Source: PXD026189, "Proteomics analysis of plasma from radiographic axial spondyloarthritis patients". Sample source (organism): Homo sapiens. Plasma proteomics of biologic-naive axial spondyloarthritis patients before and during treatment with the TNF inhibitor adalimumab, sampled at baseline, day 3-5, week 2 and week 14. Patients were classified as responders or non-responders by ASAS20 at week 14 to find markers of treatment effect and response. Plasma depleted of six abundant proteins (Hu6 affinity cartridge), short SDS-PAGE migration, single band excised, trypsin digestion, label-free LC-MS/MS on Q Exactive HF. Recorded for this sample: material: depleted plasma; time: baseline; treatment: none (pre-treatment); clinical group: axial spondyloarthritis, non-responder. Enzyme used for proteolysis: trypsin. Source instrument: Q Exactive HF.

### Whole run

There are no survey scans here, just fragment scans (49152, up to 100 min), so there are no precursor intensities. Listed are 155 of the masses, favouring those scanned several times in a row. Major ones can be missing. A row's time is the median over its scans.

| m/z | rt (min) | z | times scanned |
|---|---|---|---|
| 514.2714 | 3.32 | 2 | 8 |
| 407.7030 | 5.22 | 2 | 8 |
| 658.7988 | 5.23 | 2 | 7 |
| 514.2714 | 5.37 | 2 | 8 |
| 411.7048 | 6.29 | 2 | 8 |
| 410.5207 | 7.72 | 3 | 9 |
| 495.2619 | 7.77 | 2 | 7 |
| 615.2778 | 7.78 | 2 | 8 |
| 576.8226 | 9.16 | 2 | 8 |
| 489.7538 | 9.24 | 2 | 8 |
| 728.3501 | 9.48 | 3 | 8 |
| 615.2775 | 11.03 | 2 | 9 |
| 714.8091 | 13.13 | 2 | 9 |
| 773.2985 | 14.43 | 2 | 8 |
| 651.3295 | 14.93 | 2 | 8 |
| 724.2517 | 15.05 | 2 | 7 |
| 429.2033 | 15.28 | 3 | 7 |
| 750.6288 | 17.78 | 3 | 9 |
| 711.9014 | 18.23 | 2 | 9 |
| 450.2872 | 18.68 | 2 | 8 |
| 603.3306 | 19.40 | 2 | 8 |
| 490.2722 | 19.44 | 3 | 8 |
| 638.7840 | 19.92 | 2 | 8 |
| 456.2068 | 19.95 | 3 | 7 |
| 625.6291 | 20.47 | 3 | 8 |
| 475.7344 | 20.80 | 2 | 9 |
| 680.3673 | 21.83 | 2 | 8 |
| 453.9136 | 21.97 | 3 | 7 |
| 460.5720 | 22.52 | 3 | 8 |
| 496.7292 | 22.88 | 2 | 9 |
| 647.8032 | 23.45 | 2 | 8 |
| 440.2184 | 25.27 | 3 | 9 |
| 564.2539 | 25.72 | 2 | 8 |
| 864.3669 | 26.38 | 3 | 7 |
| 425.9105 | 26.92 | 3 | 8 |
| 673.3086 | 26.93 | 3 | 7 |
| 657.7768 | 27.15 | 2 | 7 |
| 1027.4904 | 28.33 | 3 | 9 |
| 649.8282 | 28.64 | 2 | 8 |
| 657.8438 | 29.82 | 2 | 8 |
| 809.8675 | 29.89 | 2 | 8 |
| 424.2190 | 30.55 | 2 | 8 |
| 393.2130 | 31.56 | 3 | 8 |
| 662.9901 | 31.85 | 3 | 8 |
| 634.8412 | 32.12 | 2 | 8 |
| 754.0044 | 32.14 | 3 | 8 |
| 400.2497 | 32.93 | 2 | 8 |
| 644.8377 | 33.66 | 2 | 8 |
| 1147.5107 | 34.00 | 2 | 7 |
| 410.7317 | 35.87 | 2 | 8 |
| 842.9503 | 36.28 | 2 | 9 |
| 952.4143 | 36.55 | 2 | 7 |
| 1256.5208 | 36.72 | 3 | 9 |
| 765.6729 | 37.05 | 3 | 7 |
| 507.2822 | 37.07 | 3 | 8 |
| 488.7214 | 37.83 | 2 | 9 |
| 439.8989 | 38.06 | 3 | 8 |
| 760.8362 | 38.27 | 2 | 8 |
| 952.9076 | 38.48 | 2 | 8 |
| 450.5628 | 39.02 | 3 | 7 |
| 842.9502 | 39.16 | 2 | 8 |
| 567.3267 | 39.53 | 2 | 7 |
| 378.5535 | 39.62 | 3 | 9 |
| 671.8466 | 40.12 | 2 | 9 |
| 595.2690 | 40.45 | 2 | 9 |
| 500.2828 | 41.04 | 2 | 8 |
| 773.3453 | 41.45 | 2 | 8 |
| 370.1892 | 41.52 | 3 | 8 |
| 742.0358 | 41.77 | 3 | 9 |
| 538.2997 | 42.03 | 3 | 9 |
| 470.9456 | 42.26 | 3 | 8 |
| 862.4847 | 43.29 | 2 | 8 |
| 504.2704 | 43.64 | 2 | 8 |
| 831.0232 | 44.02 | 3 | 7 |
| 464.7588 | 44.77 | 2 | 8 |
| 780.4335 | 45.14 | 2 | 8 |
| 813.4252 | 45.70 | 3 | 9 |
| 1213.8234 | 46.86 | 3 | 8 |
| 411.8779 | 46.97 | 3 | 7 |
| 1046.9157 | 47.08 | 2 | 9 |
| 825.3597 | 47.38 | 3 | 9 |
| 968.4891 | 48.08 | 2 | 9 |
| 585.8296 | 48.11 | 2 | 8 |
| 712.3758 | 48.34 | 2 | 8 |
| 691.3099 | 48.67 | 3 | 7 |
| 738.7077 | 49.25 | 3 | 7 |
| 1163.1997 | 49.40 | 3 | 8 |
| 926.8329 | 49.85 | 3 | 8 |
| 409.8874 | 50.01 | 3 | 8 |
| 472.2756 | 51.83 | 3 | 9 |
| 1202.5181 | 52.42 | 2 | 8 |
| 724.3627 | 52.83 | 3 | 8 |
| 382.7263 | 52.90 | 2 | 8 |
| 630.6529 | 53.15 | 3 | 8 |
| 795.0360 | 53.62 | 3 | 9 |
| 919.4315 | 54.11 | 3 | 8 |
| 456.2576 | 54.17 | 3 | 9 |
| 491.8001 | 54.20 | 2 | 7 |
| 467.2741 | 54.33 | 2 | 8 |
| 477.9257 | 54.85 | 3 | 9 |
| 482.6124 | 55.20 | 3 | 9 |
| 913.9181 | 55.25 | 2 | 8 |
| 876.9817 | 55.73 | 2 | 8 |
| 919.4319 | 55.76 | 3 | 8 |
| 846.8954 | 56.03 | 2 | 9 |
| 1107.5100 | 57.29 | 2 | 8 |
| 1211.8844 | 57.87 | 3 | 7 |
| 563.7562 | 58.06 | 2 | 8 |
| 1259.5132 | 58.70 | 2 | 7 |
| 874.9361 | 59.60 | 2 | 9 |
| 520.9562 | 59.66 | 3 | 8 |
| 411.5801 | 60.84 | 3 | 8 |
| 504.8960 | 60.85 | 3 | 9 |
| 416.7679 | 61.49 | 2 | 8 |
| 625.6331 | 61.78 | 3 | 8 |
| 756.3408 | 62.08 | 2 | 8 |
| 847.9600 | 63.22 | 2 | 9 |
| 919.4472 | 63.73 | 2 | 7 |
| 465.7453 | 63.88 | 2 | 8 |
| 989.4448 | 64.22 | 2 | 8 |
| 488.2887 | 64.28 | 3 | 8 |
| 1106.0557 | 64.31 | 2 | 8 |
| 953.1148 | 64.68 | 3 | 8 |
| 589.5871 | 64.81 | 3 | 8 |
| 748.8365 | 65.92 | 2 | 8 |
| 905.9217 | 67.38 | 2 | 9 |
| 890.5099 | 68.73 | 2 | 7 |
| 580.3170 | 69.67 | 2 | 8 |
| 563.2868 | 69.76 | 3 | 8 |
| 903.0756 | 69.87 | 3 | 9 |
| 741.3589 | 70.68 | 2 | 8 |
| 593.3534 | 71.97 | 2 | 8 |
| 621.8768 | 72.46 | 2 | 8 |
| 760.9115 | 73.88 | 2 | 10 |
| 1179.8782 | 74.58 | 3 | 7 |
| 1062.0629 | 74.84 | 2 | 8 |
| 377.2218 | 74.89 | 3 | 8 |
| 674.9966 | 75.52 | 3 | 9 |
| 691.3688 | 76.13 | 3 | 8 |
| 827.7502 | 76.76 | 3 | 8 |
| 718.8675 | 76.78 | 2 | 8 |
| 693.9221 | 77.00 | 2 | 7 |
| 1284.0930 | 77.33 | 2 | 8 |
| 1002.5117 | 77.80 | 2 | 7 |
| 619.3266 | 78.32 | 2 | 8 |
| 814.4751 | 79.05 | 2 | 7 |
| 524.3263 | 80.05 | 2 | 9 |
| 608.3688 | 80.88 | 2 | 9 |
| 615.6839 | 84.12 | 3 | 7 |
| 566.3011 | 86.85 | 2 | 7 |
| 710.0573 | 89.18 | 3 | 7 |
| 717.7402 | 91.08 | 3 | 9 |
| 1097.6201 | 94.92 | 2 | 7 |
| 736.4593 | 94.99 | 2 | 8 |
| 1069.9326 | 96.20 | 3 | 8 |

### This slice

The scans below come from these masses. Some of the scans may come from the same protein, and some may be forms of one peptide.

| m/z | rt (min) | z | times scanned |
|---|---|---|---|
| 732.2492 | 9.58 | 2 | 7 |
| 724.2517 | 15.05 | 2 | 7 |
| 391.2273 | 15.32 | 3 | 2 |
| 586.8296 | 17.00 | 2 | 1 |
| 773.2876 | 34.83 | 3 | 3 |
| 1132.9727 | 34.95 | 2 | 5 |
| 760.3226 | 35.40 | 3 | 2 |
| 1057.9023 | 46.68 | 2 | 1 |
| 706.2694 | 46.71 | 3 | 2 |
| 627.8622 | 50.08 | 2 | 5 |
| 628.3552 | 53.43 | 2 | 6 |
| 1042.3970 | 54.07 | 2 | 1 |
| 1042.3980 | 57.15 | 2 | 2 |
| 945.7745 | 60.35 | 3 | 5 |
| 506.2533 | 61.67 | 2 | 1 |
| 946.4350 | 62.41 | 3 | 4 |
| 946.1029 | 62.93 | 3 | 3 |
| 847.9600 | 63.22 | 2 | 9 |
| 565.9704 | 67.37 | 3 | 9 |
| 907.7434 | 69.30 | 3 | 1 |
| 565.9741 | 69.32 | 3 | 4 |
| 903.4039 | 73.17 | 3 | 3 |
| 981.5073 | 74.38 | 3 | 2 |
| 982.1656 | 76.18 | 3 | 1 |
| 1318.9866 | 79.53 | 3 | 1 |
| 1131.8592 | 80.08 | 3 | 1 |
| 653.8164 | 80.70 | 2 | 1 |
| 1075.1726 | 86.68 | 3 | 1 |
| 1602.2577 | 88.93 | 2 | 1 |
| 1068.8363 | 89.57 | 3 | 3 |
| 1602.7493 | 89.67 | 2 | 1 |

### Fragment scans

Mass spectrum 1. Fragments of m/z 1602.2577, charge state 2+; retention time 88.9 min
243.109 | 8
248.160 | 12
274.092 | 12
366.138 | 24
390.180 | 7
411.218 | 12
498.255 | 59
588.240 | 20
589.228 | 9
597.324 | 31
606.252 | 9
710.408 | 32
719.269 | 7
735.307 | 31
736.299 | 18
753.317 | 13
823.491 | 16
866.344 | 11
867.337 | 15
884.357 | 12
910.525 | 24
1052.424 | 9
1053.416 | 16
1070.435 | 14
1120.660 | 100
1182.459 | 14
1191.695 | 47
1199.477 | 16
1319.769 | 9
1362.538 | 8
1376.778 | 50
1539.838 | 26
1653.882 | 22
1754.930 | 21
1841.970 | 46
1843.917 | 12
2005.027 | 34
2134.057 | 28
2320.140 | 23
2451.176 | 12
Identified fragments:
248.160 y2+ +TK
411.218 y3+ +Y
498.255 y4+ +S
597.324 y5+ +V
710.408 y6+ +L
823.491 y7+ +L
910.525 y8+ +S
1120.660 y10+ +PL
1191.695 y11+ +A
1319.769 y12+ +Q
1376.778 y13+ +G
1539.838 y14+ +Y
1653.882 y15+ +N
1754.930 y16+ +T
1841.970 y17+ +S
2005.027 y18+ +Y
2134.057 y19+ +E
2320.140 y20+ +W
2451.176 y21+ +M
606.252 b5+
753.317 b6+ +F
884.357 b7+ +M
1070.435 b8+ +W
1199.477 b9+ +E
1362.538 b10+ +Y
588.240 b5-H2O+
589.228 b5-NH3+
735.307 b6-H2O+
736.299 b6-NH3+
866.344 b7-H2O+
867.337 b7-NH3+
1052.424 b8-H2O+
1053.416 b8-NH3+
1182.459 b9-NH3+
243.109 int NQ
390.180 int NQF
Top candidate: EYANQFMWEYSTNYGQAPLSLLVSYTK - firm, 99%
Source protein: Vitamin D-binding protein (GC, P02774)

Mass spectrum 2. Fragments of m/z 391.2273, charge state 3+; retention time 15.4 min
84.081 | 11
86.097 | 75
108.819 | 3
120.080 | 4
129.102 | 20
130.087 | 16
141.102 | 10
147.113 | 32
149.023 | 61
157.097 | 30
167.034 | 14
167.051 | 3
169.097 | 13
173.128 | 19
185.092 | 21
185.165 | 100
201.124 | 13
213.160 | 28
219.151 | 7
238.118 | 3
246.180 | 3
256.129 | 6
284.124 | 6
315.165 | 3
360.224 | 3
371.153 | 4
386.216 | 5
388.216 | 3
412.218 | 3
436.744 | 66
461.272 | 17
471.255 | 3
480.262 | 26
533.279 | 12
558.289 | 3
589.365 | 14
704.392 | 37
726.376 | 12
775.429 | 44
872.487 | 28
Identified fragments:
147.113 y1+ +K
246.180 y2+ +V
360.224 y3+ +N
461.272 y4+ +T
589.365 y5+ +K
704.392 y6+ +D
775.429 y7+ +A
388.216 y7++
872.487 y8+ +P
436.744 y8++
480.262 y9++ +S
213.160 b2+ +VL
129.102 y1-H2O+
130.087 y1-NH3+
471.255 y9-H2O++
185.165 a2+
141.102 int PA-CO
157.097 int SP-CO
169.097 int PA
173.128 int LS-CO
185.092 int SP
201.124 int LS
238.118 int SPA-H2O
256.129 int SPA
284.124 int PAD
315.165 int ADK
371.153 int SPAD
412.218 int PADK
84.081 Imm-K-NH3
86.097 Imm-L/I
Top candidate: VLSPADKTNVK - firm, 99%
Source protein: Hemoglobin subunit alpha (HBA1, P69905) (or a close relative)

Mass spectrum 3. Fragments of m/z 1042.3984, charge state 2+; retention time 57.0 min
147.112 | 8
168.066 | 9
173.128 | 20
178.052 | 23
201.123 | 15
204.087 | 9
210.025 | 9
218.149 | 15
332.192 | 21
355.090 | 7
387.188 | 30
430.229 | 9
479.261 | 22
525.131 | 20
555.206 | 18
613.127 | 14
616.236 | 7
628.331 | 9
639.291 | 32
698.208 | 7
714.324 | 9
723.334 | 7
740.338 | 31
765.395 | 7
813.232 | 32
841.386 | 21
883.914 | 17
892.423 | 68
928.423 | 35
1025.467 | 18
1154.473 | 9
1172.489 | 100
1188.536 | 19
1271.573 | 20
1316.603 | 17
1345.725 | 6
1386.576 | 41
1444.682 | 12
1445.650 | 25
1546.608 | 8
Identified fragments:
147.112 y1+ +K
218.149 y2+ +A
332.192 y3+ +N
479.261 y4+ +F
639.291 y5+ +C(cam)
740.338 y6+ +T
841.386 y7+ +T
928.423 y8+ +S
1172.489 y10+ +ED
1271.573 y11+ +V
1386.576 y12+ +D
1546.608 y13+ +C(cam)
201.123 b2+ +SL
387.188 b4+ +GE
698.208 b6+ +C(triox)C(cam)
813.232 b7+ +D
1154.473 y10-H2O+
173.128 a2+
Top candidate: SLGEC(triox)C(cam)DVEDSTTC(cam)FNAK - good, 90%
Source protein: Vitamin D-binding protein (GC, P02774)

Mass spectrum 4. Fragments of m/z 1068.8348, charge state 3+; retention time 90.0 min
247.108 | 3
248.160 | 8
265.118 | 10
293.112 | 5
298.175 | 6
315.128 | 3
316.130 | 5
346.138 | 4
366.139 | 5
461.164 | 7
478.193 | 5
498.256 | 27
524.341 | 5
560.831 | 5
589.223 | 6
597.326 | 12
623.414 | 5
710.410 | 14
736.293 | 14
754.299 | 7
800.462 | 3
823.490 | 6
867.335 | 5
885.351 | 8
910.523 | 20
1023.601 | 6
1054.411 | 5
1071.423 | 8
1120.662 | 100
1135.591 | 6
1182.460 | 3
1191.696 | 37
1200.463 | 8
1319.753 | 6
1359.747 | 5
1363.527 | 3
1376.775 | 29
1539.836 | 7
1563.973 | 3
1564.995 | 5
Relative to scan 1, the neutral mass is about 0.98 Da heavier. The peaks in common include scan 1's y6+, y7+, y8+, y10+, y11+, y12+, y13+ and y14+. Moved by the same mass: that scan's b6+ to 754.299, b7+ to 885.351, b8+ to 1071.423, b9+ to 1200.463, b10+ to 1363.527.
Identified fragments:
248.160 y2+ +TK
498.256 y4+ +SY
597.326 y5+ +V
710.410 y6+ +L
823.490 y7+ +L
910.523 y8+ +S
1023.601 y9+ +L
1120.662 y10+ +P
560.831 y10++
1191.696 y11+ +A
1319.753 y12+ +Q
1376.775 y13+ +G
1539.836 y14+ +Y
293.112 b2+ +EY
478.193 b4+ +AN
754.299 b6+ +Q(deam)F
885.351 b7+ +M
1071.423 b8+ +W
1200.463 b9+ +E
1363.527 b10+ +Y
1359.747 y13-NH3+
346.138 b3-H2O+
461.164 b4-NH3+
589.223 b5-H2O+
736.293 b6-H2O+
867.335 b7-H2O+
1182.460 b9-H2O+
265.118 a2+
298.175 int PLS
315.128 int ANQ(deam)
316.130 int WE
524.341 int PLSLL
623.414 int PLSLLV
Top candidate: EYANQ(deam)FMWEYSTNYGQAPLSLLVSYTK - fair, 75%; EYAN(deam)QFMWEYSTNYGQAPLSLLVSYTK - speculative, 25%
The fragments leave the site open.
Source protein: Vitamin D-binding protein (GC, P02774)

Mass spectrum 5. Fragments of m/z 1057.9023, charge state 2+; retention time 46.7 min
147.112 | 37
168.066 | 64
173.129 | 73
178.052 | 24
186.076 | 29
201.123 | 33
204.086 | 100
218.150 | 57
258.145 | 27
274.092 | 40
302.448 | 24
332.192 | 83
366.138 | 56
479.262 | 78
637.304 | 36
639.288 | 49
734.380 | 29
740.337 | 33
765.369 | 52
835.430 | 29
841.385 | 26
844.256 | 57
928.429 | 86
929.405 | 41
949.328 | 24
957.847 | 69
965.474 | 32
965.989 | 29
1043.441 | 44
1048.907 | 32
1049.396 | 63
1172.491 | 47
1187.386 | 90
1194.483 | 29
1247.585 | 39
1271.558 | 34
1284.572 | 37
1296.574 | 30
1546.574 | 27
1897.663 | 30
Against scan 3, this peptide measures about 31.01 Da heavier. Shared peaks include that scan's y2+, y3+, y4+, y5+, y6+, y7+, y10+ and y11+. Shifted by that mass: scan 3's b7+ to 844.256.
Identified fragments:
147.112 y1+ +K
218.150 y2+ +A
332.192 y3+ +N
479.262 y4+ +F
639.288 y5+ +C(cam)
740.337 y6+ +T
841.385 y7+ +T
1043.441 y9+ +DS
1172.491 y10+ +E
1271.558 y11+ +V
957.847 y16++
201.123 b2+ +SL
258.145 b3+ +G
844.256 b7+
1187.386 b10+ +VED
1897.663 b16+
949.328 y16-NH3++
173.129 a2+
1048.907 prec-H2O++
1049.396 prec-NH3++
Top candidate: SLGEC(cam)C(cam)DVEDSTTC(cam)FNAK + a sodium ion in place of a proton (+21.982 Da) (site open) - good, 90%
Source protein: Vitamin D-binding protein (GC, P02774)

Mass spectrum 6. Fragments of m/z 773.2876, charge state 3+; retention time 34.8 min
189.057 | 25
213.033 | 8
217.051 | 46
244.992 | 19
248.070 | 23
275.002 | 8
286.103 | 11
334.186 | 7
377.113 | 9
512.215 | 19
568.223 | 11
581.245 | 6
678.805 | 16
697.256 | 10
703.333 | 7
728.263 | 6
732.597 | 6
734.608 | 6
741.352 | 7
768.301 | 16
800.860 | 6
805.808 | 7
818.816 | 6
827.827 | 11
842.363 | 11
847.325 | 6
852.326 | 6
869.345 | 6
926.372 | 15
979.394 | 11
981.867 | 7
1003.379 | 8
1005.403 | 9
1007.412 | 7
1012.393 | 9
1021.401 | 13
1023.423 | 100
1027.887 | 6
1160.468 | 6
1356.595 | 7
Identified fragments:
568.223 y4+
697.256 y5+ +E
768.301 y6+ +A
869.345 y7+ +T
926.372 y8+ +G
1023.423 y9+ +P
512.215 y9++
1160.468 y10+ +H
1356.595 y12+ +PV
678.805 y12++
800.860 y14++ +PF
248.070 b2+ +SC(cam)
852.326 y7-NH3+
1005.403 y9-H2O+
334.186 int PVH
Top candidate: SC(cam)ESNSPFPVHPGTAEC(cam)C(cam)TK with an iron(III) ion in place of three protons (+52.911 Da); the site is not settled - good, 90%
Source protein: Vitamin D-binding protein (GC, P02774)

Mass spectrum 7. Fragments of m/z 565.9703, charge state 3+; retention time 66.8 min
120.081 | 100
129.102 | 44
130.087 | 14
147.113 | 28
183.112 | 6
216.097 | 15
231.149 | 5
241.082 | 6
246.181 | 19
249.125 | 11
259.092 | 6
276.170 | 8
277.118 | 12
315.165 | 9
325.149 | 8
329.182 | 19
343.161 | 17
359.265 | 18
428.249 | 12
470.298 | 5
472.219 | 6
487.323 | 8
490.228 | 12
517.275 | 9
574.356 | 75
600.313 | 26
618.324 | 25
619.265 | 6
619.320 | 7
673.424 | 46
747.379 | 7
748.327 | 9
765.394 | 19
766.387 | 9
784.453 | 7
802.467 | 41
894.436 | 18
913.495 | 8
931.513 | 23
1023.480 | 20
Identified fragments:
147.113 y1+ +K
246.181 y2+ +V
359.265 y3+ +L
487.323 y4+ +Q
574.356 y5+ +S
673.424 y6+ +V
802.467 y7+ +Q(deam)
931.513 y8+ +E
276.170 b2+ +KF
517.275 b5+ +PSG
618.324 b6+ +T
765.394 b7+ +F
894.436 b8+ +E
1023.480 b9+ +Q(deam)
129.102 y1-H2O+
130.087 y1-NH3+
470.298 y4-NH3+
784.453 y7-H2O+
913.495 y8-H2O+
600.313 b6-H2O+
747.379 b7-H2O+
766.387 b14-H2O++
216.097 int SQ
241.082 int EQ(deam)-H2O
249.125 int TF
259.092 int EQ(deam)
277.118 int FE
315.165 int VSQ
329.182 int SQL
343.161 int PSGT
428.249 int VSQL
490.228 int PSGTF
120.081 Imm-F
Top candidate: KFPSGTFEQ(deam)VSQLVK - firm, 99%
Source protein: Vitamin D-binding protein (GC, P02774)

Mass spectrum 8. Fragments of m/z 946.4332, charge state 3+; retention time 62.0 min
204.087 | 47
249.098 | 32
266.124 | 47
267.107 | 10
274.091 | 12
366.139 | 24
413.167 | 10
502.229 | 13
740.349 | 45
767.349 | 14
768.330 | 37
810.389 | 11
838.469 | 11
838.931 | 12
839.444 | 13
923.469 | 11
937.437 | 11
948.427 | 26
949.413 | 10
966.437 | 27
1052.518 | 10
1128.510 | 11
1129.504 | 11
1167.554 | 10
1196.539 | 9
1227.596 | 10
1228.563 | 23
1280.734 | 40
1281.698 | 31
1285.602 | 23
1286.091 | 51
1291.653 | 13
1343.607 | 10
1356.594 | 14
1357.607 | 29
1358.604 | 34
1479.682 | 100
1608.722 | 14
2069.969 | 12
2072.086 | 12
Identified fragments:
810.389 y6+
923.469 y7+ +I
1052.518 y8+ +E
1167.554 y9+ +D
1479.682 y12+ +PTN
740.349 y12++
1608.722 y13+ +E
1285.602 y21++
267.107 b2+ +HQ(deam)
768.330 b6+
966.437 b8+ +PT
1129.504 b9+ +Y
1228.563 b10+ +V
1357.607 b11+ +E
249.098 b2-H2O+
948.427 b8-H2O+
949.413 b8-NH3+
502.229 int PQEF
1358.604 b11+ M+1
Top candidate: HQ(deam)PQEFPTYVEPTNDEIC(cam)EAFRK selected as M+1 - good, 90%
Source protein: Vitamin D-binding protein (GC, P02774)

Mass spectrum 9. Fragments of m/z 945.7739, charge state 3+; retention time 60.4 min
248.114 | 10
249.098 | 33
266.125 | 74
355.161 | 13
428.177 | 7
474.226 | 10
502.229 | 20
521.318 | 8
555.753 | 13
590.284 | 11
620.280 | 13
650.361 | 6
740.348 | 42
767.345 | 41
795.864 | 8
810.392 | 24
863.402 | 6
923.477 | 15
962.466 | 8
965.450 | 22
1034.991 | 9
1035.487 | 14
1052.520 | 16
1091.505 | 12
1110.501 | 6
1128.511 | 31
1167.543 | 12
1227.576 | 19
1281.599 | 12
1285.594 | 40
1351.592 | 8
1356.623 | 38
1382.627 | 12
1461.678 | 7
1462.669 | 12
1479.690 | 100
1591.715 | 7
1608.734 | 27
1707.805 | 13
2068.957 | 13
Identified fragments:
521.318 y4+
650.361 y5+ +E
810.392 y6+ +C(cam)
923.477 y7+ +I
1052.520 y8+ +E
1167.543 y9+ +D
1281.599 y10+ +N
1382.627 y11+ +T
1479.690 y12+ +P
740.348 y12++
1608.734 y13+ +E
1707.805 y14+ +V
2068.957 y17+ +PTY
1034.991 y17++
1285.594 y21++
266.125 b2+ +HQ
620.280 b5+ +PQE
767.345 b6+ +F
965.450 b8+ +PT
1128.511 b9+ +Y
1227.576 b10+ +V
1356.623 b11+ +E
1035.487 y8-NH3+
1461.678 y12-H2O+
1462.669 y12-NH3+
1591.715 y13-NH3+
795.864 y13-H2O++
248.114 b2-H2O+
249.098 b2-NH3+
474.226 b8-H2O++
1110.501 b9-H2O+
555.753 b9-H2O++
355.161 int PQE
428.177 int PTND
502.229 int PQEF
590.284 int PTYVE
Top candidate: HQPQEFPTYVEPTNDEIC(cam)EAFRK - firm, 99%
Source protein: Vitamin D-binding protein (GC, P02774)

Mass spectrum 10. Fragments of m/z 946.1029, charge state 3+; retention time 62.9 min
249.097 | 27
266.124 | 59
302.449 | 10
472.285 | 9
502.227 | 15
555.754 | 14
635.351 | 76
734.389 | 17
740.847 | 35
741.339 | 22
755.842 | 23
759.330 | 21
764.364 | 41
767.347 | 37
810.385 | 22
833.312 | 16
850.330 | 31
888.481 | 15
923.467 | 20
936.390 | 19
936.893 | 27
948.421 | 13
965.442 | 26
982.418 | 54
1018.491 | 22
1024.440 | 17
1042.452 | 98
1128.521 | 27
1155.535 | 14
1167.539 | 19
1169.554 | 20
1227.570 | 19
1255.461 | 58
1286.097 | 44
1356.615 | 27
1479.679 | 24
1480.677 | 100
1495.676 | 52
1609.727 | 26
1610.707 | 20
Against scan 9, the neutral mass is about 0.99 Da heavier. Shared peaks include scan 9's b6+, b8+, b9+, b10+, b11+, y6+, y7+ and y9+. Shifted by that mass, divided by the ion's charge: scan 9's y12+ to 1480.677, y12++ to 740.847, y13+ to 1609.727, y21++ to 1286.097.
Identified fragments:
810.385 y6+
923.467 y7+ +I
1167.539 y9+ +DE
1480.677 y12+ +PTN(deam)
740.847 y12++
1609.727 y13+ +E
1286.097 y21++
266.124 b2+ +HQ
767.347 b6+
965.442 b8+ +PT
1128.521 b9+ +Y
1227.570 b10+ +V
1356.615 b11+ +E
249.097 b2-NH3+
948.421 b8-NH3+
555.754 b9-H2O++
502.227 int PQEF
Top candidate: HQPQEFPTYVEPTN(deam)DEIC(cam)EAFRK - good, 85%; other - speculative, 15%
Source protein: Vitamin D-binding protein (GC, P02774)

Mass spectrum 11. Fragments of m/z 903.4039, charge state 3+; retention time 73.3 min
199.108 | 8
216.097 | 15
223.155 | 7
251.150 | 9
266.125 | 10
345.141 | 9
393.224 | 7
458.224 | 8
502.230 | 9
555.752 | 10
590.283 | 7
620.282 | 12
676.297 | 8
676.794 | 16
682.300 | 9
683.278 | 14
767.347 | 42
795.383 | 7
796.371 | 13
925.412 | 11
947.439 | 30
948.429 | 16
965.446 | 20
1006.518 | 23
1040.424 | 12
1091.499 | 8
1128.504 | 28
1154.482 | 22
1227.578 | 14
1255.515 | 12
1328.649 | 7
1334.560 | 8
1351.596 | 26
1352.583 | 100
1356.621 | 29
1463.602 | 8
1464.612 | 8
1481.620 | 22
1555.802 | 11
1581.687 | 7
Identified fragments: nothing assigned
Top candidate: no peptide assigned

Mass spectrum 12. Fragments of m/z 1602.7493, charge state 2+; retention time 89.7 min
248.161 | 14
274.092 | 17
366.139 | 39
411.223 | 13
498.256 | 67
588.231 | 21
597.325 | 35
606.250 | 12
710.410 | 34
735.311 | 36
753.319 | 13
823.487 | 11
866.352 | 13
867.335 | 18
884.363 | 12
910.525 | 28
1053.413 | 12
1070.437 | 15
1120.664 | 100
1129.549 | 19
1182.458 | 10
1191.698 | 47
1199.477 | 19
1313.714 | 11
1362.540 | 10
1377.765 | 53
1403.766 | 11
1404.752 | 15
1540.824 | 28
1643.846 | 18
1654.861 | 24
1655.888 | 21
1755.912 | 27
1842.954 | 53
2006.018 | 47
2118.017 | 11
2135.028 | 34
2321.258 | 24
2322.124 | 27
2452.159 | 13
Relative to scan 1, this peptide measures about 0.98 Da heavier. The peaks in common include scan 1's y3+, y4+, y5+, y6+, y7+, y8+, y10+ and y11+. Moved by the same mass: scan 1's y13+ to 1377.765, y14+ to 1540.824, y15+ to 1654.861, y16+ to 1755.912, y17+ to 1842.954.
Identified fragments:
248.161 y2+ +TK
411.223 y3+ +Y
498.256 y4+ +S
597.325 y5+ +V
710.410 y6+ +L
823.487 y7+ +L
910.525 y8+ +S
1120.664 y10+ +PL
1191.698 y11+ +A
1377.765 y13+ +GQ(deam)
1540.824 y14+ +Y
1654.861 y15+ +N
1755.912 y16+ +T
1842.954 y17+ +S
2006.018 y18+ +Y
2135.028 y19+ +E
2452.159 y21+ +MW
606.250 b5+
753.319 b6+ +F
884.363 b7+ +M
1070.437 b8+ +W
1199.477 b9+ +E
1362.540 b10+ +Y
2118.017 y19-NH3+
735.311 b6-H2O+
866.352 b7-H2O+
867.335 b7-NH3+
1053.413 b8-NH3+
1182.458 b9-NH3+
Top candidate: EYANQFMWEYSTNYGQ(deam)APLSLLVSYTK - good, 95%
Source protein: Vitamin D-binding protein (GC, P02774)

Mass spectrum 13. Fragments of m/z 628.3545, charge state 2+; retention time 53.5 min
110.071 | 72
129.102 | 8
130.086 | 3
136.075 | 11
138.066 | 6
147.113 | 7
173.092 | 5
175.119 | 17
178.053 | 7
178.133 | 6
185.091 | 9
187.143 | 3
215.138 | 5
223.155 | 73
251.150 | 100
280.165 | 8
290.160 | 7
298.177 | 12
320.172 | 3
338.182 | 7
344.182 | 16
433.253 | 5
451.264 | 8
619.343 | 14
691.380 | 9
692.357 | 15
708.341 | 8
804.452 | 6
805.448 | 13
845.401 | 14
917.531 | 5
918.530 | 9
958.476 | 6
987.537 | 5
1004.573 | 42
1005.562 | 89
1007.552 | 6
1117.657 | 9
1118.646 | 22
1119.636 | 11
Identified fragments:
175.119 y1+ +R
692.357 y6+
805.448 y7+ +L
918.530 y8+ +L
1005.562 y9+ +S
1118.646 y10+ +L
251.150 b2+ +HL
338.182 b3+ +S
451.264 b4+ +L
987.537 y9-H2O+
320.172 b3-H2O+
433.253 b4-H2O+
223.155 a2+
619.343 prec-H2O++
187.143 int LT-CO
215.138 int LT
110.071 Imm-H
Top candidate: HLSLLTTLSN(deam)R - good, 90%
Source protein: Vitamin D-binding protein (GC, P02774)

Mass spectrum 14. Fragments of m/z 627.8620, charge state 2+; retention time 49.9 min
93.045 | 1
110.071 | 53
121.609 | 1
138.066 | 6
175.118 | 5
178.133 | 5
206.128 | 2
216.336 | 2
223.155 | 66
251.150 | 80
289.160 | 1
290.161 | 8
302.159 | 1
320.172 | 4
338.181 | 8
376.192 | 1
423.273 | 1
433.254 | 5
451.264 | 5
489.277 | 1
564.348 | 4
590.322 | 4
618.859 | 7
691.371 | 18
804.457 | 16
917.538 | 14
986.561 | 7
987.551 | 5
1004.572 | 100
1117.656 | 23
Against scan 13, this peptide measures about 0.99 Da lighter. The peaks in common include that scan's b2+, b3+, b4+ and y1+. Moved by the same mass: that scan's y6+ to 691.371, y7+ to 804.457, y8+ to 917.538, y9+ to 1004.572, y10+ to 1117.656.
Identified fragments:
175.118 y1+ +R
289.160 y2+ +N
376.192 y3+ +S
489.277 y4+ +L
590.322 y5+ +T
691.371 y6+ +T
804.457 y7+ +L
917.538 y8+ +L
1004.572 y9+ +S
1117.656 y10+ +L
251.150 b2+ +HL
338.181 b3+ +S
451.264 b4+ +L
564.348 b5+ +L
986.561 y9-H2O+
987.551 y9-NH3+
320.172 b3-H2O+
433.254 b4-H2O+
223.155 a2+
423.273 a4+
618.859 prec-H2O++
110.071 Imm-H
Top candidate: HLSLLTTLSNR - firm, 99%
Source protein: Vitamin D-binding protein (GC, P02774)

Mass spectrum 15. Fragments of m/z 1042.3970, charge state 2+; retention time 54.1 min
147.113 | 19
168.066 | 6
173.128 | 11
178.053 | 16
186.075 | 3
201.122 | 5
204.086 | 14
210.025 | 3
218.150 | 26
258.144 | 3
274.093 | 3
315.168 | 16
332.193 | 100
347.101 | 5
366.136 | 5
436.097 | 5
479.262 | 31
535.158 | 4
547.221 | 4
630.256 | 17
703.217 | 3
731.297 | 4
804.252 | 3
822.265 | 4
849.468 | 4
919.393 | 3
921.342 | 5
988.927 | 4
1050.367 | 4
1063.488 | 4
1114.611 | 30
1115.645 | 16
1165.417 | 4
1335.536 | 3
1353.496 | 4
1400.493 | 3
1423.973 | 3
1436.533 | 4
The same precursor as scan 3, but 3 min earlier. A modification may sit on another residue here, which would move the fragments between the two sites. The peaks in common include scan 3's b2+, y1+, y2+, y3+ and y4+.
Identified fragments:
147.113 y1+ +K
218.150 y2+ +A
332.193 y3+ +N
479.262 y4+ +F
630.256 y5+ +C(triox)
731.297 y6+ +T
919.393 y8+ +ST
201.122 b2+ +SL
258.144 b3+ +G
547.221 b5+ +EC(cam)
822.265 b7+ +C(cam)D
921.342 b8+ +V
1050.367 b9+ +E
1165.417 b10+ +D
1353.496 b12+ +ST
315.168 y3-NH3+
804.252 b7-H2O+
1436.533 b13-H2O+
173.128 a2+
347.101 int GEC(cam)
436.097 int C(cam)C(cam)D
Top candidate: SLGEC(cam)C(cam)DVEDSTTC(triox)FNAK - good, 90%
Source protein: Vitamin D-binding protein (GC, P02774)

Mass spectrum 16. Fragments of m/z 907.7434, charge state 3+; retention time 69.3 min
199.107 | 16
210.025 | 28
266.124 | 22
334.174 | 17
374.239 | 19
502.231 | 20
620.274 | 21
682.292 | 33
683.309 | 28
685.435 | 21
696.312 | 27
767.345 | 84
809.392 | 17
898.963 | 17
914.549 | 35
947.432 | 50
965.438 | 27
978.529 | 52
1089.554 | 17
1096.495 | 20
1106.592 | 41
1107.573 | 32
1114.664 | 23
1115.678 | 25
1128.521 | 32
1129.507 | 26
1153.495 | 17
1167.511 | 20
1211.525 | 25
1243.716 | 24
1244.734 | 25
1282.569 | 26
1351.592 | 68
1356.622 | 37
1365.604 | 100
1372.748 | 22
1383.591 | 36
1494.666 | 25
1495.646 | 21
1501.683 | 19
Identified fragments: nothing assigned
Top candidate: none found

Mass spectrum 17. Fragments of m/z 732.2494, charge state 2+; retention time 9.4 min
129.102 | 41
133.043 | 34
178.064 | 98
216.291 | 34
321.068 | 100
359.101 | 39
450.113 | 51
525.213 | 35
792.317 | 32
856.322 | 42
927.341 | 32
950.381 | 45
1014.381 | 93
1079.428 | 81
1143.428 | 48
Identified fragments:
525.213 y4+
856.322 y7+ +SED
927.341 y8+ +A
1014.381 y9+ +S
1143.428 y10+ +E
321.068 b2+ +C(cam)C(cam)
450.113 b3+ +E
129.102 y1-H2O+
792.317 y7-CH4SO+
950.381 y9-CH4SO+
1079.428 y10-CH4SO+
133.043 a1+
Top candidate: C(cam)C(cam)ESASEDC(cam)M(ox)AK - good, 90%
Source protein: Vitamin D-binding protein (GC, P02774)

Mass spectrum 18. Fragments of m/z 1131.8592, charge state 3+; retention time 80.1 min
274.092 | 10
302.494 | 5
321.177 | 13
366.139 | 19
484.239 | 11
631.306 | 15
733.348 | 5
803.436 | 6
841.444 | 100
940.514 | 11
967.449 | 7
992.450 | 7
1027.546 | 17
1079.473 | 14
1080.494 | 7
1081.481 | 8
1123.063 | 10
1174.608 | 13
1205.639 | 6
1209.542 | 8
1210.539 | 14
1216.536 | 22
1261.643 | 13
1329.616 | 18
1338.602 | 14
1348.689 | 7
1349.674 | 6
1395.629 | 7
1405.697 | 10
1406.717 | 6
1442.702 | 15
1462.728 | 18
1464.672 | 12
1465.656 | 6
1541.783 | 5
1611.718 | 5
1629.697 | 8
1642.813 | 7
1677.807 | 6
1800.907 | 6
Identified fragments:
321.177 y3+ +SSK
484.239 y4+ +Y
631.306 y5+ +F
841.444 y7+ +PI
940.514 y8+ +V
1027.546 y9+ +S
1174.608 y10+ +F
1261.643 y11+ +S
1348.689 y12+ +S
1405.697 y13+ +G
1462.728 y14+ +G
1677.807 y16+ +SQ
967.449 b9+
1081.481 b10+ +N
1210.539 b11+ +Q(deam)
1338.602 b12+ +Q
1395.629 b13+ +G
1629.697 b15+ +SF
1611.718 b15-H2O+
Top candidate: DLTSLGHNENQ(deam)QGSFSSQGGSSFSVPIFYSSK - tentative, 45%; DLTSLGHNENQQ(deam)GSFSSQGGSSFSVPIFYSSK - speculative, 35%; DLTSLGHNENQQGSFSSQGGSSFSVPIFYSSK selected as M+1 - speculative, 10%
Source protein: Complement component C6 (C6, P13671)

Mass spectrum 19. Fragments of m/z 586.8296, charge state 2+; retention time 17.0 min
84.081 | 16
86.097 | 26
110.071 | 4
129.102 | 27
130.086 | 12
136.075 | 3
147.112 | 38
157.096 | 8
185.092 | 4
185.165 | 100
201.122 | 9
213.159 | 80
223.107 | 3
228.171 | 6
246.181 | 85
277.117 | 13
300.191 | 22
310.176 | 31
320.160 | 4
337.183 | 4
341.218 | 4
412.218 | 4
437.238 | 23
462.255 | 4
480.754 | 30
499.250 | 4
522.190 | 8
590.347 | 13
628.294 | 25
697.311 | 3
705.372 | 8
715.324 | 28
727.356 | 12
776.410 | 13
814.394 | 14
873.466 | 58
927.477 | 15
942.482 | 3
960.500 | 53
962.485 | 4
Against scan 2, the neutral mass is about 0.98 Da heavier. Shared peaks include that scan's b2+, y1+ and y2+. Moved by the same mass: scan 2's y4+ to 462.255, y5+ to 590.347, y6+ to 705.372, y7+ to 776.410, y8+ to 873.466.
Identified fragments:
147.112 y1+ +K
246.181 y2+ +V
462.255 y4+ +TN(deam)
590.347 y5+ +K
705.372 y6+ +D
776.410 y7+ +A
873.466 y8+ +P
437.238 y8++
960.500 y9+ +S
480.754 y9++
213.159 b2+ +VL
300.191 b3+ +S
927.477 b9+
129.102 y1-H2O+
130.086 y1-NH3+
228.171 y2-H2O+
942.482 y9-H2O+
185.165 a2+
157.096 int SP-CO
185.092 int SP
201.122 int LS
412.218 int PADK
628.294 int PADKTN(deam)
84.081 Imm-K-NH3
86.097 Imm-L/I
Top candidate: VLSPADKTN(deam)VK - firm, 99%
Source protein: Hemoglobin subunit alpha (HBA1, P69905) (or a close relative)

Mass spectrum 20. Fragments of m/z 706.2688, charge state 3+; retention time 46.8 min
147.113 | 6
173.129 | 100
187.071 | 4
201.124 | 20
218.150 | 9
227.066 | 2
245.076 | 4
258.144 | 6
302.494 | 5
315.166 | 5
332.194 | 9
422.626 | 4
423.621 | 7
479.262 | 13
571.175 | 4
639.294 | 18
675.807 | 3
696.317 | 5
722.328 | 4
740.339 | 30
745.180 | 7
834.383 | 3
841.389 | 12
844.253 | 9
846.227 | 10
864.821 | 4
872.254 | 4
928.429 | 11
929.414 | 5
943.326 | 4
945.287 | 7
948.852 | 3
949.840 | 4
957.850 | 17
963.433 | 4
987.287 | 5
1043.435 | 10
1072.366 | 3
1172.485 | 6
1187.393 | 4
Compared with scan 5, the neutral mass is about 1.99 Da heavier. Recurring here: scan 5's y1+, y2+, y3+, y4+, y5+, y6+, y7+ and y10+.
Identified fragments:
147.113 y1+ +K
218.150 y2+ +A
332.194 y3+ +N
479.262 y4+ +F
639.294 y5+ +C(cam)
740.339 y6+ +T
841.389 y7+ +T
928.429 y8+ +S
1172.485 y10+ +ED
201.124 b2+ +SL
258.144 b3+ +G
571.175 b5+ +E(al)C(cam)
846.227 b7+ +C(cam)D
315.166 y3-NH3+
722.328 y6-H2O+
949.840 y16-H2O++
173.129 a2+
227.066 int ED-H2O
245.076 int ED
Top candidate: SLGEC(cam)C(cam)DVEDSTTC(cam)FNAK with an aluminium ion in place of three protons (+23.958 Da) (unlocalised) - good, 90%
Source protein: Vitamin D-binding protein (GC, P02774)

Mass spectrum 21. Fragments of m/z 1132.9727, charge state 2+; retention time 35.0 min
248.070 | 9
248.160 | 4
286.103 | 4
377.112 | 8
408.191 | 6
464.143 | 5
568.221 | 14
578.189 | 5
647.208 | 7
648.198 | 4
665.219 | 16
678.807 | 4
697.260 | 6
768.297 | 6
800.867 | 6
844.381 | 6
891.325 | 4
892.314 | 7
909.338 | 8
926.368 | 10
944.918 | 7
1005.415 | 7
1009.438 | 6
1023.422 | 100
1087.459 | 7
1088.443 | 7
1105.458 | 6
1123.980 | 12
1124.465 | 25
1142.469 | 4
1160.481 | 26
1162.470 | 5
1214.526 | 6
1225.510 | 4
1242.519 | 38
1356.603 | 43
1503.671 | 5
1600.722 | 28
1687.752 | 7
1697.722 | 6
Against scan 6, the neutral mass is about 52.91 Da lighter. The peaks in common include scan 6's y5+, y6+, y8+, y9+, y10+, y12+, y12++ and y14++.
Identified fragments:
248.160 y2+ +TK
408.191 y3+ +C(cam)
568.221 y4+ +C(cam)
697.260 y5+ +E
768.297 y6+ +A
926.368 y8+ +GT
1023.422 y9+ +P
1160.481 y10+ +H
1356.603 y12+ +PV
678.807 y12++
1503.671 y13+ +F
1600.722 y14+ +P
800.867 y14++
1687.752 y15+ +S
844.381 y15++
944.918 y17++ +SN
1009.438 y18++ +E
248.070 b2+ +SC(cam)
377.112 b3+ +E
464.143 b4+ +S
578.189 b5+ +N
665.219 b6+ +S
909.338 b8+ +PF
1105.458 b10+ +PV
1242.519 b11+ +H
1697.722 b16+
1005.415 y9-H2O+
1142.469 y10-H2O+
647.208 b6-H2O+
648.198 b6-NH3+
891.325 b8-H2O+
892.314 b8-NH3+
1087.459 b10-H2O+
1088.443 b10-NH3+
1214.526 a11+
1124.465 prec-NH3++
Top candidate: SC(cam)ESNSPFPVHPGTAEC(cam)C(cam)TK - firm, 99%
Source protein: Vitamin D-binding protein (GC, P02774)

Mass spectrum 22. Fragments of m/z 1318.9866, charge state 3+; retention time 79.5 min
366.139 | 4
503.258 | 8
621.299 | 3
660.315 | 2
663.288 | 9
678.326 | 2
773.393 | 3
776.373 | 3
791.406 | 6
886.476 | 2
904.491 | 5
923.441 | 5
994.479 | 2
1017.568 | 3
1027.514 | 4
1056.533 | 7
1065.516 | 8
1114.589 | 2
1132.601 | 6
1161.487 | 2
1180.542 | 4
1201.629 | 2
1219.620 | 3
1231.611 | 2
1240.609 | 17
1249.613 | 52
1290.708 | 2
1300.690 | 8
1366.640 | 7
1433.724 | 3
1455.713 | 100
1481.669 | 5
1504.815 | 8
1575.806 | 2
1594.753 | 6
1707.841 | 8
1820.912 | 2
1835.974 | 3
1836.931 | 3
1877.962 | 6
Identified fragments:
1300.690 y13+
1836.931 y38++
Top candidate: APNTDAARSSAQLSDGNVGSGATGSRPEGLAAVDIGSERGR - speculative, 30%; other - fair, 70%

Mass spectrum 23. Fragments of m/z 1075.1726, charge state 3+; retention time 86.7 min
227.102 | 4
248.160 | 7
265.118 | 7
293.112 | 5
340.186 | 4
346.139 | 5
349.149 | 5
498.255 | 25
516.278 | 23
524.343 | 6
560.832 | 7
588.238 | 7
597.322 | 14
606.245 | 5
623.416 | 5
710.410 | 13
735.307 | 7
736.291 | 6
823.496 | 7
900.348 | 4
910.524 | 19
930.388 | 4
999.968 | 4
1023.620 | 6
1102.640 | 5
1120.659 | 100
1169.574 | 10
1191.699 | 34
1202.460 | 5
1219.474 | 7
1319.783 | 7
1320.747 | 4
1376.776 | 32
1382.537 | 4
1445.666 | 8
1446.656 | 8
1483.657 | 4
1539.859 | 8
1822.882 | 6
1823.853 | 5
Compared with scan 1, this peptide measures about 20.00 Da heavier. The peaks in common include that scan's y5+, y6+, y7+, y8+, y10+, y11+, y13+ and y14+. Shifted by that mass: scan 1's b9+ to 1219.474, b10+ to 1382.537.
Identified fragments:
248.160 y2+ +TK
498.255 y4+ +SY
597.322 y5+ +V
710.410 y6+ +L
823.496 y7+ +L
910.524 y8+ +S
1023.620 y9+ +L
1120.659 y10+ +P
560.832 y10++
1191.699 y11+ +A
1376.776 y13+ +GQ
1539.859 y14+ +Y
293.112 b2+ +EY
606.245 b5+ +ANQ
900.348 b7+ +FM(ox)
1219.474 b9+ +W(kyn)E
1382.537 b10+ +Y
1102.640 y10-H2O+
346.139 b3-H2O+
588.238 b5-H2O+
735.307 b6-H2O+
736.291 b6-NH3+
1202.460 b9-NH3+
265.118 a2+
349.149 int YAN
524.343 int PLSLL
623.416 int PLSLLV
Top candidate: EYANQFM(ox)W(kyn)EYSTNYGQAPLSLLVSYTK - good, 85%; other - speculative, 15%
Source protein: Vitamin D-binding protein (GC, P02774)

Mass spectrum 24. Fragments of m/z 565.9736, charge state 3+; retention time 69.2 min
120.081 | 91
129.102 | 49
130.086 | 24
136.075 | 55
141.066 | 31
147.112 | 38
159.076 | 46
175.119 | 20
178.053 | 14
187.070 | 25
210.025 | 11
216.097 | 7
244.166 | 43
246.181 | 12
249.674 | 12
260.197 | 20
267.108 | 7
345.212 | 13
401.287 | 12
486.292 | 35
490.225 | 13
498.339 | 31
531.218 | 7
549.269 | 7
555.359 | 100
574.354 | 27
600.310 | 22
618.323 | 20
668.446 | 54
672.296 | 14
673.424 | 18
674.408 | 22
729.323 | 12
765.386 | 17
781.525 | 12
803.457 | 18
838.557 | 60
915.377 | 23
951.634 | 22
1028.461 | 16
Identified fragments:
175.119 y1+ +R
401.287 y3+ +II
498.339 y4+ +P
249.674 y4++
555.359 y5+ +G
668.446 y6+ +L
781.525 y7+ +I
838.557 y8+ +G
951.634 y9+ +L
187.070 b2+ +GE
915.377 b8+
1028.461 b9+ +I
159.076 a2+
267.108 int EH
136.075 Imm-Y
Top candidate: GEYEEHLGILGPIIR - firm, 99%
Source protein: Coagulation factor V (F5, P12259)

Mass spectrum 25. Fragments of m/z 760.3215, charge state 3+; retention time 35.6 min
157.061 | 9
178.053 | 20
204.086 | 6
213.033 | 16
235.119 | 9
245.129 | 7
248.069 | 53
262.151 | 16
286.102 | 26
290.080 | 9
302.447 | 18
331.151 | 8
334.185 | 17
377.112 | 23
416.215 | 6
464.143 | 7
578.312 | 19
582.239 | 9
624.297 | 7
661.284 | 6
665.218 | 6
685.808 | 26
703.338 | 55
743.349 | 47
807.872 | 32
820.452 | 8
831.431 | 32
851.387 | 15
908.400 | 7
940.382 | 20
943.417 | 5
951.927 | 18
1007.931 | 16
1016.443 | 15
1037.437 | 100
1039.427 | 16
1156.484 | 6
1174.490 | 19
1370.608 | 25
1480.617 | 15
Compared with scan 21, the neutral mass is about 14.01 Da heavier. Recurring here: that scan's b2+, b3+, b4+ and b6+. Shifted by that mass: scan 21's y4+ to 582.239, y8+ to 940.382, y9+ to 1037.437, y10+ to 1174.490, y12+ to 1370.608.
Identified fragments:
582.239 y4+
940.382 y8+
1037.437 y9+ +P
1174.490 y10+ +H
1370.608 y12+ +PV
685.808 y12++
807.872 y14++ +PF
851.387 y15++ +S
908.400 y16++ +N
951.927 y17++ +S
1016.443 y18++ +E
248.069 b2+ +SC(cam)
377.112 b3+ +E
464.143 b4+ +S
665.218 b6+ +NS
1156.484 y10-H2O+
943.417 y17-NH3++
1007.931 y18-NH3++
661.284 b12-H2O++
1480.617 b14-NH3+
235.119 int HP
245.129 int PF
290.080 int C(cam)E
334.185 int PVH
Top candidate: SC(cam)ESNSPFPVHPGTAEC(pam)C(cam)TK - fair, 75%; other - speculative, 25%
Source protein: Vitamin D-binding protein (GC, P02774), if the peptide is right

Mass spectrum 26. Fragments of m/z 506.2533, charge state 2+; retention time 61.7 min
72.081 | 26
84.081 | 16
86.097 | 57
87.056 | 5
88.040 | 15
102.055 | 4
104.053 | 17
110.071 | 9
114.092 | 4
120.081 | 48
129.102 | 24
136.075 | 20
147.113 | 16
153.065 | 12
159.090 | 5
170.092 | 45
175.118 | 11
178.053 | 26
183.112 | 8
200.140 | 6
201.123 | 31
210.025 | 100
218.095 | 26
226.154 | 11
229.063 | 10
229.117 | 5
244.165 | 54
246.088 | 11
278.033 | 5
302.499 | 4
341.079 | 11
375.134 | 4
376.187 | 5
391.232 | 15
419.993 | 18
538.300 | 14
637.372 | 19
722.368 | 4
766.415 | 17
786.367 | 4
Identified fragments:
147.113 y1+ +K
244.165 y2+ +P
391.232 y3+ +F
538.300 y4+ +F
637.372 y5+ +V
766.415 y6+ +E
246.088 b2+ +NM
375.134 b3+ +E
129.102 y1-H2O+
226.154 y2-H2O+
229.063 b2-NH3+
87.056 a1+
218.095 a2+
376.187 int EVF
72.081 Imm-V
84.081 Imm-K-NH3
102.055 Imm-E
104.053 Imm-M
120.081 Imm-F
Top candidate: NMEVFFPK - firm, 99%
Source protein: Protein Z-dependent protease inhibitor (SERPINA10, Q9UK55)

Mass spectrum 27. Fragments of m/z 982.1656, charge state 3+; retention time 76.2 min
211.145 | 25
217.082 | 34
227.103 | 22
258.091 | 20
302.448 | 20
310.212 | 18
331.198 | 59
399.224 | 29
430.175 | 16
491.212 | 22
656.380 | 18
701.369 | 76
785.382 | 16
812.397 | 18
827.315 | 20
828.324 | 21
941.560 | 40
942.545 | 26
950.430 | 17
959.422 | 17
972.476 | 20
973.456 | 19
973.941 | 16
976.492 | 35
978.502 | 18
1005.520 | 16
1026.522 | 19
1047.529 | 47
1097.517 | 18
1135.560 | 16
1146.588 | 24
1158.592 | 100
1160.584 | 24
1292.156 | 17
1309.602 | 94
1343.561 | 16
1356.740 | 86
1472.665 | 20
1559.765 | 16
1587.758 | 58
Identified fragments:
331.198 y3+ +PSK
701.369 y6+ +PC(cam)I
976.492 y8+ +FQ
1047.529 y9+ +A
1146.588 y10+ +V
1356.740 y12+ +PL
1158.592 b11+
1587.758 b15+
812.397 y7-NH3+
785.382 b15-H2O++
1559.765 a15+
211.145 int PL
227.103 int Q(deam)P
258.091 int PC(cam)
310.212 int PLV
430.175 int PC(cam)TA
656.380 int PLVAFQ
Top candidate: SVLRPSQFGGQ(deam)PC(cam)TAPLVAFQPC(cam)IPSK selected as M+1 - tentative, 45%; SVLRPSQ(deam)FGGQPC(cam)TAPLVAFQPC(cam)IPSK selected as M+1 - tentative, 45%
Source protein: Complement component C6 (C6, P13671)

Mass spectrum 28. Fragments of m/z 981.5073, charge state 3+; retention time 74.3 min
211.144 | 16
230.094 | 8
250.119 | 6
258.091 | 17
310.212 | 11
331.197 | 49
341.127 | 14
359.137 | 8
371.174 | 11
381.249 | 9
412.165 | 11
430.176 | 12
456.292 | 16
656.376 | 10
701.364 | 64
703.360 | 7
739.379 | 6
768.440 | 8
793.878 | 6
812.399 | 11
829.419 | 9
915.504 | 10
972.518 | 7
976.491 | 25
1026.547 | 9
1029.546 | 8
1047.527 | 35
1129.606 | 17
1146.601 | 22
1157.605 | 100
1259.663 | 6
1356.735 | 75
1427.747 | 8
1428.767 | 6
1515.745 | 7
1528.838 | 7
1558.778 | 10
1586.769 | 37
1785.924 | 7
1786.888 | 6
Identified fragments:
331.197 y3+ +PSK
701.364 y6+ +PC(cam)I
829.419 y7+ +Q
976.491 y8+ +F
1047.527 y9+ +A
1146.601 y10+ +V
1259.663 y11+ +L
1356.735 y12+ +P
1427.747 y13+ +A
1528.838 y14+ +T
1785.924 y16+ +PC(cam)
456.292 b4+
768.440 b7+ +PSQ
915.504 b8+ +F
972.518 b9+ +G
1029.546 b10+ +G
1157.605 b11+ +Q
1515.745 b14+ +PC(cam)T
1586.769 b15+ +A
793.878 b15++
812.399 y7-NH3+
1129.606 a11+
1558.778 a15+
211.144 int PL
230.094 int PC(cam)-CO
258.091 int PC(cam)
310.212 int PLV
341.127 int PC(cam)T-H2O
359.137 int PC(cam)T
371.174 int PC(cam)I
381.249 int APLV
430.176 int PC(cam)TA
656.376 int PLVAFQ
Top candidate: SVLRPSQFGGQPC(cam)TAPLVAFQPC(cam)IPSK - firm, 99%
Source protein: Complement component C6 (C6, P13671)

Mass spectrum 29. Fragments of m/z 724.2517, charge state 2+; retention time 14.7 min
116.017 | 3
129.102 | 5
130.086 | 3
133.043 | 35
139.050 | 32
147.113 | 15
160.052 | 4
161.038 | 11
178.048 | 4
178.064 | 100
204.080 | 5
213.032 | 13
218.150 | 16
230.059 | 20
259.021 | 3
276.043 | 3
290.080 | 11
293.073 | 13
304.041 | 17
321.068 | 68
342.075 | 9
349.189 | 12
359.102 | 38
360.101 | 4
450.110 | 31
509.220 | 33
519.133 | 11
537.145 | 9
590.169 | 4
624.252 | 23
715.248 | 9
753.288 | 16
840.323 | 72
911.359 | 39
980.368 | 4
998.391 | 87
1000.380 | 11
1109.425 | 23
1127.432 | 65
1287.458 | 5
Against scan 17, this peptide measures about 16.00 Da lighter. Recurring here: scan 17's b2+ and b3+. Moved by the same mass: scan 17's y4+ to 509.220, y7+ to 840.323, y8+ to 911.359, y9+ to 998.391, y10+ to 1127.432.
Identified fragments:
147.113 y1+ +K
218.150 y2+ +A
349.189 y3+ +M
509.220 y4+ +C(cam)
624.252 y5+ +D
753.288 y6+ +E
840.323 y7+ +S
911.359 y8+ +A
998.391 y9+ +S
1127.432 y10+ +E
1287.458 y11+ +C(cam)
321.068 b2+ +C(cam)C(cam)
450.110 b3+ +E
537.145 b4+ +S
129.102 y1-H2O+
130.086 y1-NH3+
1109.425 y10-H2O+
519.133 b4-H2O+
590.169 b5-H2O+
133.043 a1+
293.073 a2+
715.248 prec-H2O++
290.080 int C(cam)E
Top candidate: C(cam)C(cam)ESASEDC(cam)MAK - firm, 99%
Source protein: Vitamin D-binding protein (GC, P02774)

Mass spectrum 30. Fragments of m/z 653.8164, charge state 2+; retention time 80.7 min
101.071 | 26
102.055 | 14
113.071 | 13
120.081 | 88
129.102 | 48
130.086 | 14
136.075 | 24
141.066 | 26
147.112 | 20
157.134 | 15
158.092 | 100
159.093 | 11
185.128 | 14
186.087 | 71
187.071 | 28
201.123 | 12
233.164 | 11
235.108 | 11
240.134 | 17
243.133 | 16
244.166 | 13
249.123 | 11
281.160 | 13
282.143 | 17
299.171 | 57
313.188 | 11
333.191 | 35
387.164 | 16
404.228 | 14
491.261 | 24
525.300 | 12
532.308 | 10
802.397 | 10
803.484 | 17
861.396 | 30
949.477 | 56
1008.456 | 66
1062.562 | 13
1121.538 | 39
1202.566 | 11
Identified fragments:
147.112 y1+ +K
333.191 y2+ +W
404.228 y3+ +A
491.261 y4+ +S
861.396 y7+ +C(cam)LD(-h2o)
1008.456 y8+ +F
1121.538 y9+ +L
186.087 b2+ +NA
299.171 b3+ +L
129.102 y1-H2O+
130.086 y1-NH3+
281.160 b3-H2O+
282.143 b3-NH3+
158.092 a2+
157.134 int AL-CO
185.128 int AL
120.081 Imm-F
159.093 Imm-W
Top candidate: NALFC(cam)LD(-h2o)SAWK - good, 85%; other - speculative, 15%
Source protein: Alpha-2-macroglobulin (A2M, Q7SIH1, Bos taurus), a common contaminant

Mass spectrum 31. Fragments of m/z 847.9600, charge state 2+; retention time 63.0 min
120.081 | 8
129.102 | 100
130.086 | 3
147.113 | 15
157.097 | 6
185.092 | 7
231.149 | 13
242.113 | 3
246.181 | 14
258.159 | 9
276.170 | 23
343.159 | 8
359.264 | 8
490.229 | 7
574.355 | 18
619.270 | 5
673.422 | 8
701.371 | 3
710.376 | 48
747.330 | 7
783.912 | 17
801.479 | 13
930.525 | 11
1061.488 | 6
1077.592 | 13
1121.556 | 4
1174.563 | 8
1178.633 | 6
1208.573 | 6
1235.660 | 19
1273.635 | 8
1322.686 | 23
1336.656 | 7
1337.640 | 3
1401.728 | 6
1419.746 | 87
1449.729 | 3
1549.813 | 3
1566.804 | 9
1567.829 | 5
Compared with scan 7, this peptide measures about 0.98 Da lighter. Recurring here: that scan's b2+, y1+, y2+, y3+, y5+ and y6+. Shifted by that mass: that scan's y7+ to 801.479, y8+ to 930.525.
Identified fragments:
147.113 y1+ +K
246.181 y2+ +V
359.264 y3+ +L
574.355 y5+ +SQ
673.422 y6+ +V
801.479 y7+ +Q
930.525 y8+ +E
1077.592 y9+ +F
1178.633 y10+ +T
1235.660 y11+ +G
1322.686 y12+ +S
1419.746 y13+ +P
710.376 y13++
1566.804 y14+ +F
783.912 y14++
276.170 b2+ +KF
1121.556 b10+
1336.656 b12+ +SQ
1449.729 b13+ +L
129.102 y1-H2O+
130.086 y1-NH3+
1401.728 y13-H2O+
701.371 y13-H2O++
258.159 b2-H2O+
157.097 int PS-CO
185.092 int PS
242.113 int PSG
343.159 int PSGT
490.229 int PSGTF
619.270 int PSGTFE
120.081 Imm-F
Top candidate: KFPSGTFEQVSQLVK - firm, 99%
Source protein: Vitamin D-binding protein (GC, P02774)

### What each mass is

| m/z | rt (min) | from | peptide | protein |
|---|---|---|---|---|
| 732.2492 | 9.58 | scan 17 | C(cam)C(cam)ESASEDC(cam)M(ox)AK | GC |
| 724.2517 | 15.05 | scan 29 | C(cam)C(cam)ESASEDC(cam)MAK | GC |
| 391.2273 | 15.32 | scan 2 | VLSPADKTNVK | HBA1 (or a close relative) |
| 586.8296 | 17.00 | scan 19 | VLSPADKTN(deam)VK | HBA1 (or a close relative) |
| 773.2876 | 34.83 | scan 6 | SC(cam)ESNSPFPVHPGTAEC(cam)C(cam)TK, carrying an iron(III) ion in place of three protons (+52.911 Da) at an undetermined site | GC |
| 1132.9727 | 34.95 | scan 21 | SC(cam)ESNSPFPVHPGTAEC(cam)C(cam)TK | GC |
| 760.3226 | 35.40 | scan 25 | SC(cam)ESNSPFPVHPGTAEC(pam)C(cam)TK (uncertain) | GC, if the peptide is right |
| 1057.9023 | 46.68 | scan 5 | SLGEC(cam)C(cam)DVEDSTTC(cam)FNAK, carrying a sodium ion in place of a proton (+21.982 Da) at an undetermined site | GC |
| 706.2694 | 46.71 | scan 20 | SLGEC(cam)C(cam)DVEDSTTC(cam)FNAK and an aluminium ion in place of three protons (+23.958 Da), position not fixed by the fragments | GC |
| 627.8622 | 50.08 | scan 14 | HLSLLTTLSNR | GC |
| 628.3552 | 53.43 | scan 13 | HLSLLTTLSN(deam)R | GC |
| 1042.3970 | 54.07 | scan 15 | SLGEC(cam)C(cam)DVEDSTTC(triox)FNAK | GC |
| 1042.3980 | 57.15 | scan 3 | SLGEC(triox)C(cam)DVEDSTTC(cam)FNAK | GC |
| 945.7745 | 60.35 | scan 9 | HQPQEFPTYVEPTNDEIC(cam)EAFRK | GC |
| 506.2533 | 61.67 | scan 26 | NMEVFFPK | SERPINA10 |
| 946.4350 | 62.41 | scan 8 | HQ(deam)PQEFPTYVEPTNDEIC(cam)EAFRK selected as M+1 | GC |
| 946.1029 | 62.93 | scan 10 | HQPQEFPTYVEPTN(deam)DEIC(cam)EAFRK | GC |
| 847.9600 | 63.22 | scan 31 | KFPSGTFEQVSQLVK | GC |
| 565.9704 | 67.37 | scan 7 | KFPSGTFEQ(deam)VSQLVK | GC |
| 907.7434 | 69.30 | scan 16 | no label | - |
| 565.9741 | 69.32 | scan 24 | GEYEEHLGILGPIIR | F5 |
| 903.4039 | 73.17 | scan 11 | no label | - |
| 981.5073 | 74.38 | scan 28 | SVLRPSQFGGQPC(cam)TAPLVAFQPC(cam)IPSK | C6 |
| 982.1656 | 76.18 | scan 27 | SVLRPSQFGGQ(deam)PC(cam)TAPLVAFQPC(cam)IPSK selected as M+1 (uncertain) | C6 |
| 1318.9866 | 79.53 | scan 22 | APNTDAARSSAQLSDGNVGSGATGSRPEGLAAVDIGSERGR (only a guess) | - |
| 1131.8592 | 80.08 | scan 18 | DLTSLGHNENQ(deam)QGSFSSQGGSSFSVPIFYSSK (modification uncertain) | C6 |
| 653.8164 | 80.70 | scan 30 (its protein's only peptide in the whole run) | NALFC(cam)LD(-h2o)SAWK | A2M of Bos taurus, a contaminant (rests on one peptide) |
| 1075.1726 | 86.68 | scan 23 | EYANQFM(ox)W(kyn)EYSTNYGQAPLSLLVSYTK | GC |
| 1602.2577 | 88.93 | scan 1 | EYANQFMWEYSTNYGQAPLSLLVSYTK | GC |
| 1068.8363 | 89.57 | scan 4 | EYANQ(deam)FMWEYSTNYGQAPLSLLVSYTK (site uncertain) | GC |
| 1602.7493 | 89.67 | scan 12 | EYANQFMWEYSTNYGQ(deam)APLSLLVSYTK | GC |

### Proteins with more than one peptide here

- Scans 1, 3, 4, 5, 6, 7, 8, 9, 10, 12, 13, 14, 15, 17, 20, 21, 23, 29 and 31: 7 peptides of Vitamin D-binding protein (GC, P02774). These scans cover residues 51-65, 95-114, 128-150, 154-180, 208-218, 265-276 and 371-388 of its 474 residues. Scan 25 may belong here too.
- Scans 18, 27 and 28: 2 peptides of Complement component C6 (C6, P13671). These scans cover residues 105-131 and 257-288 of its 934 residues.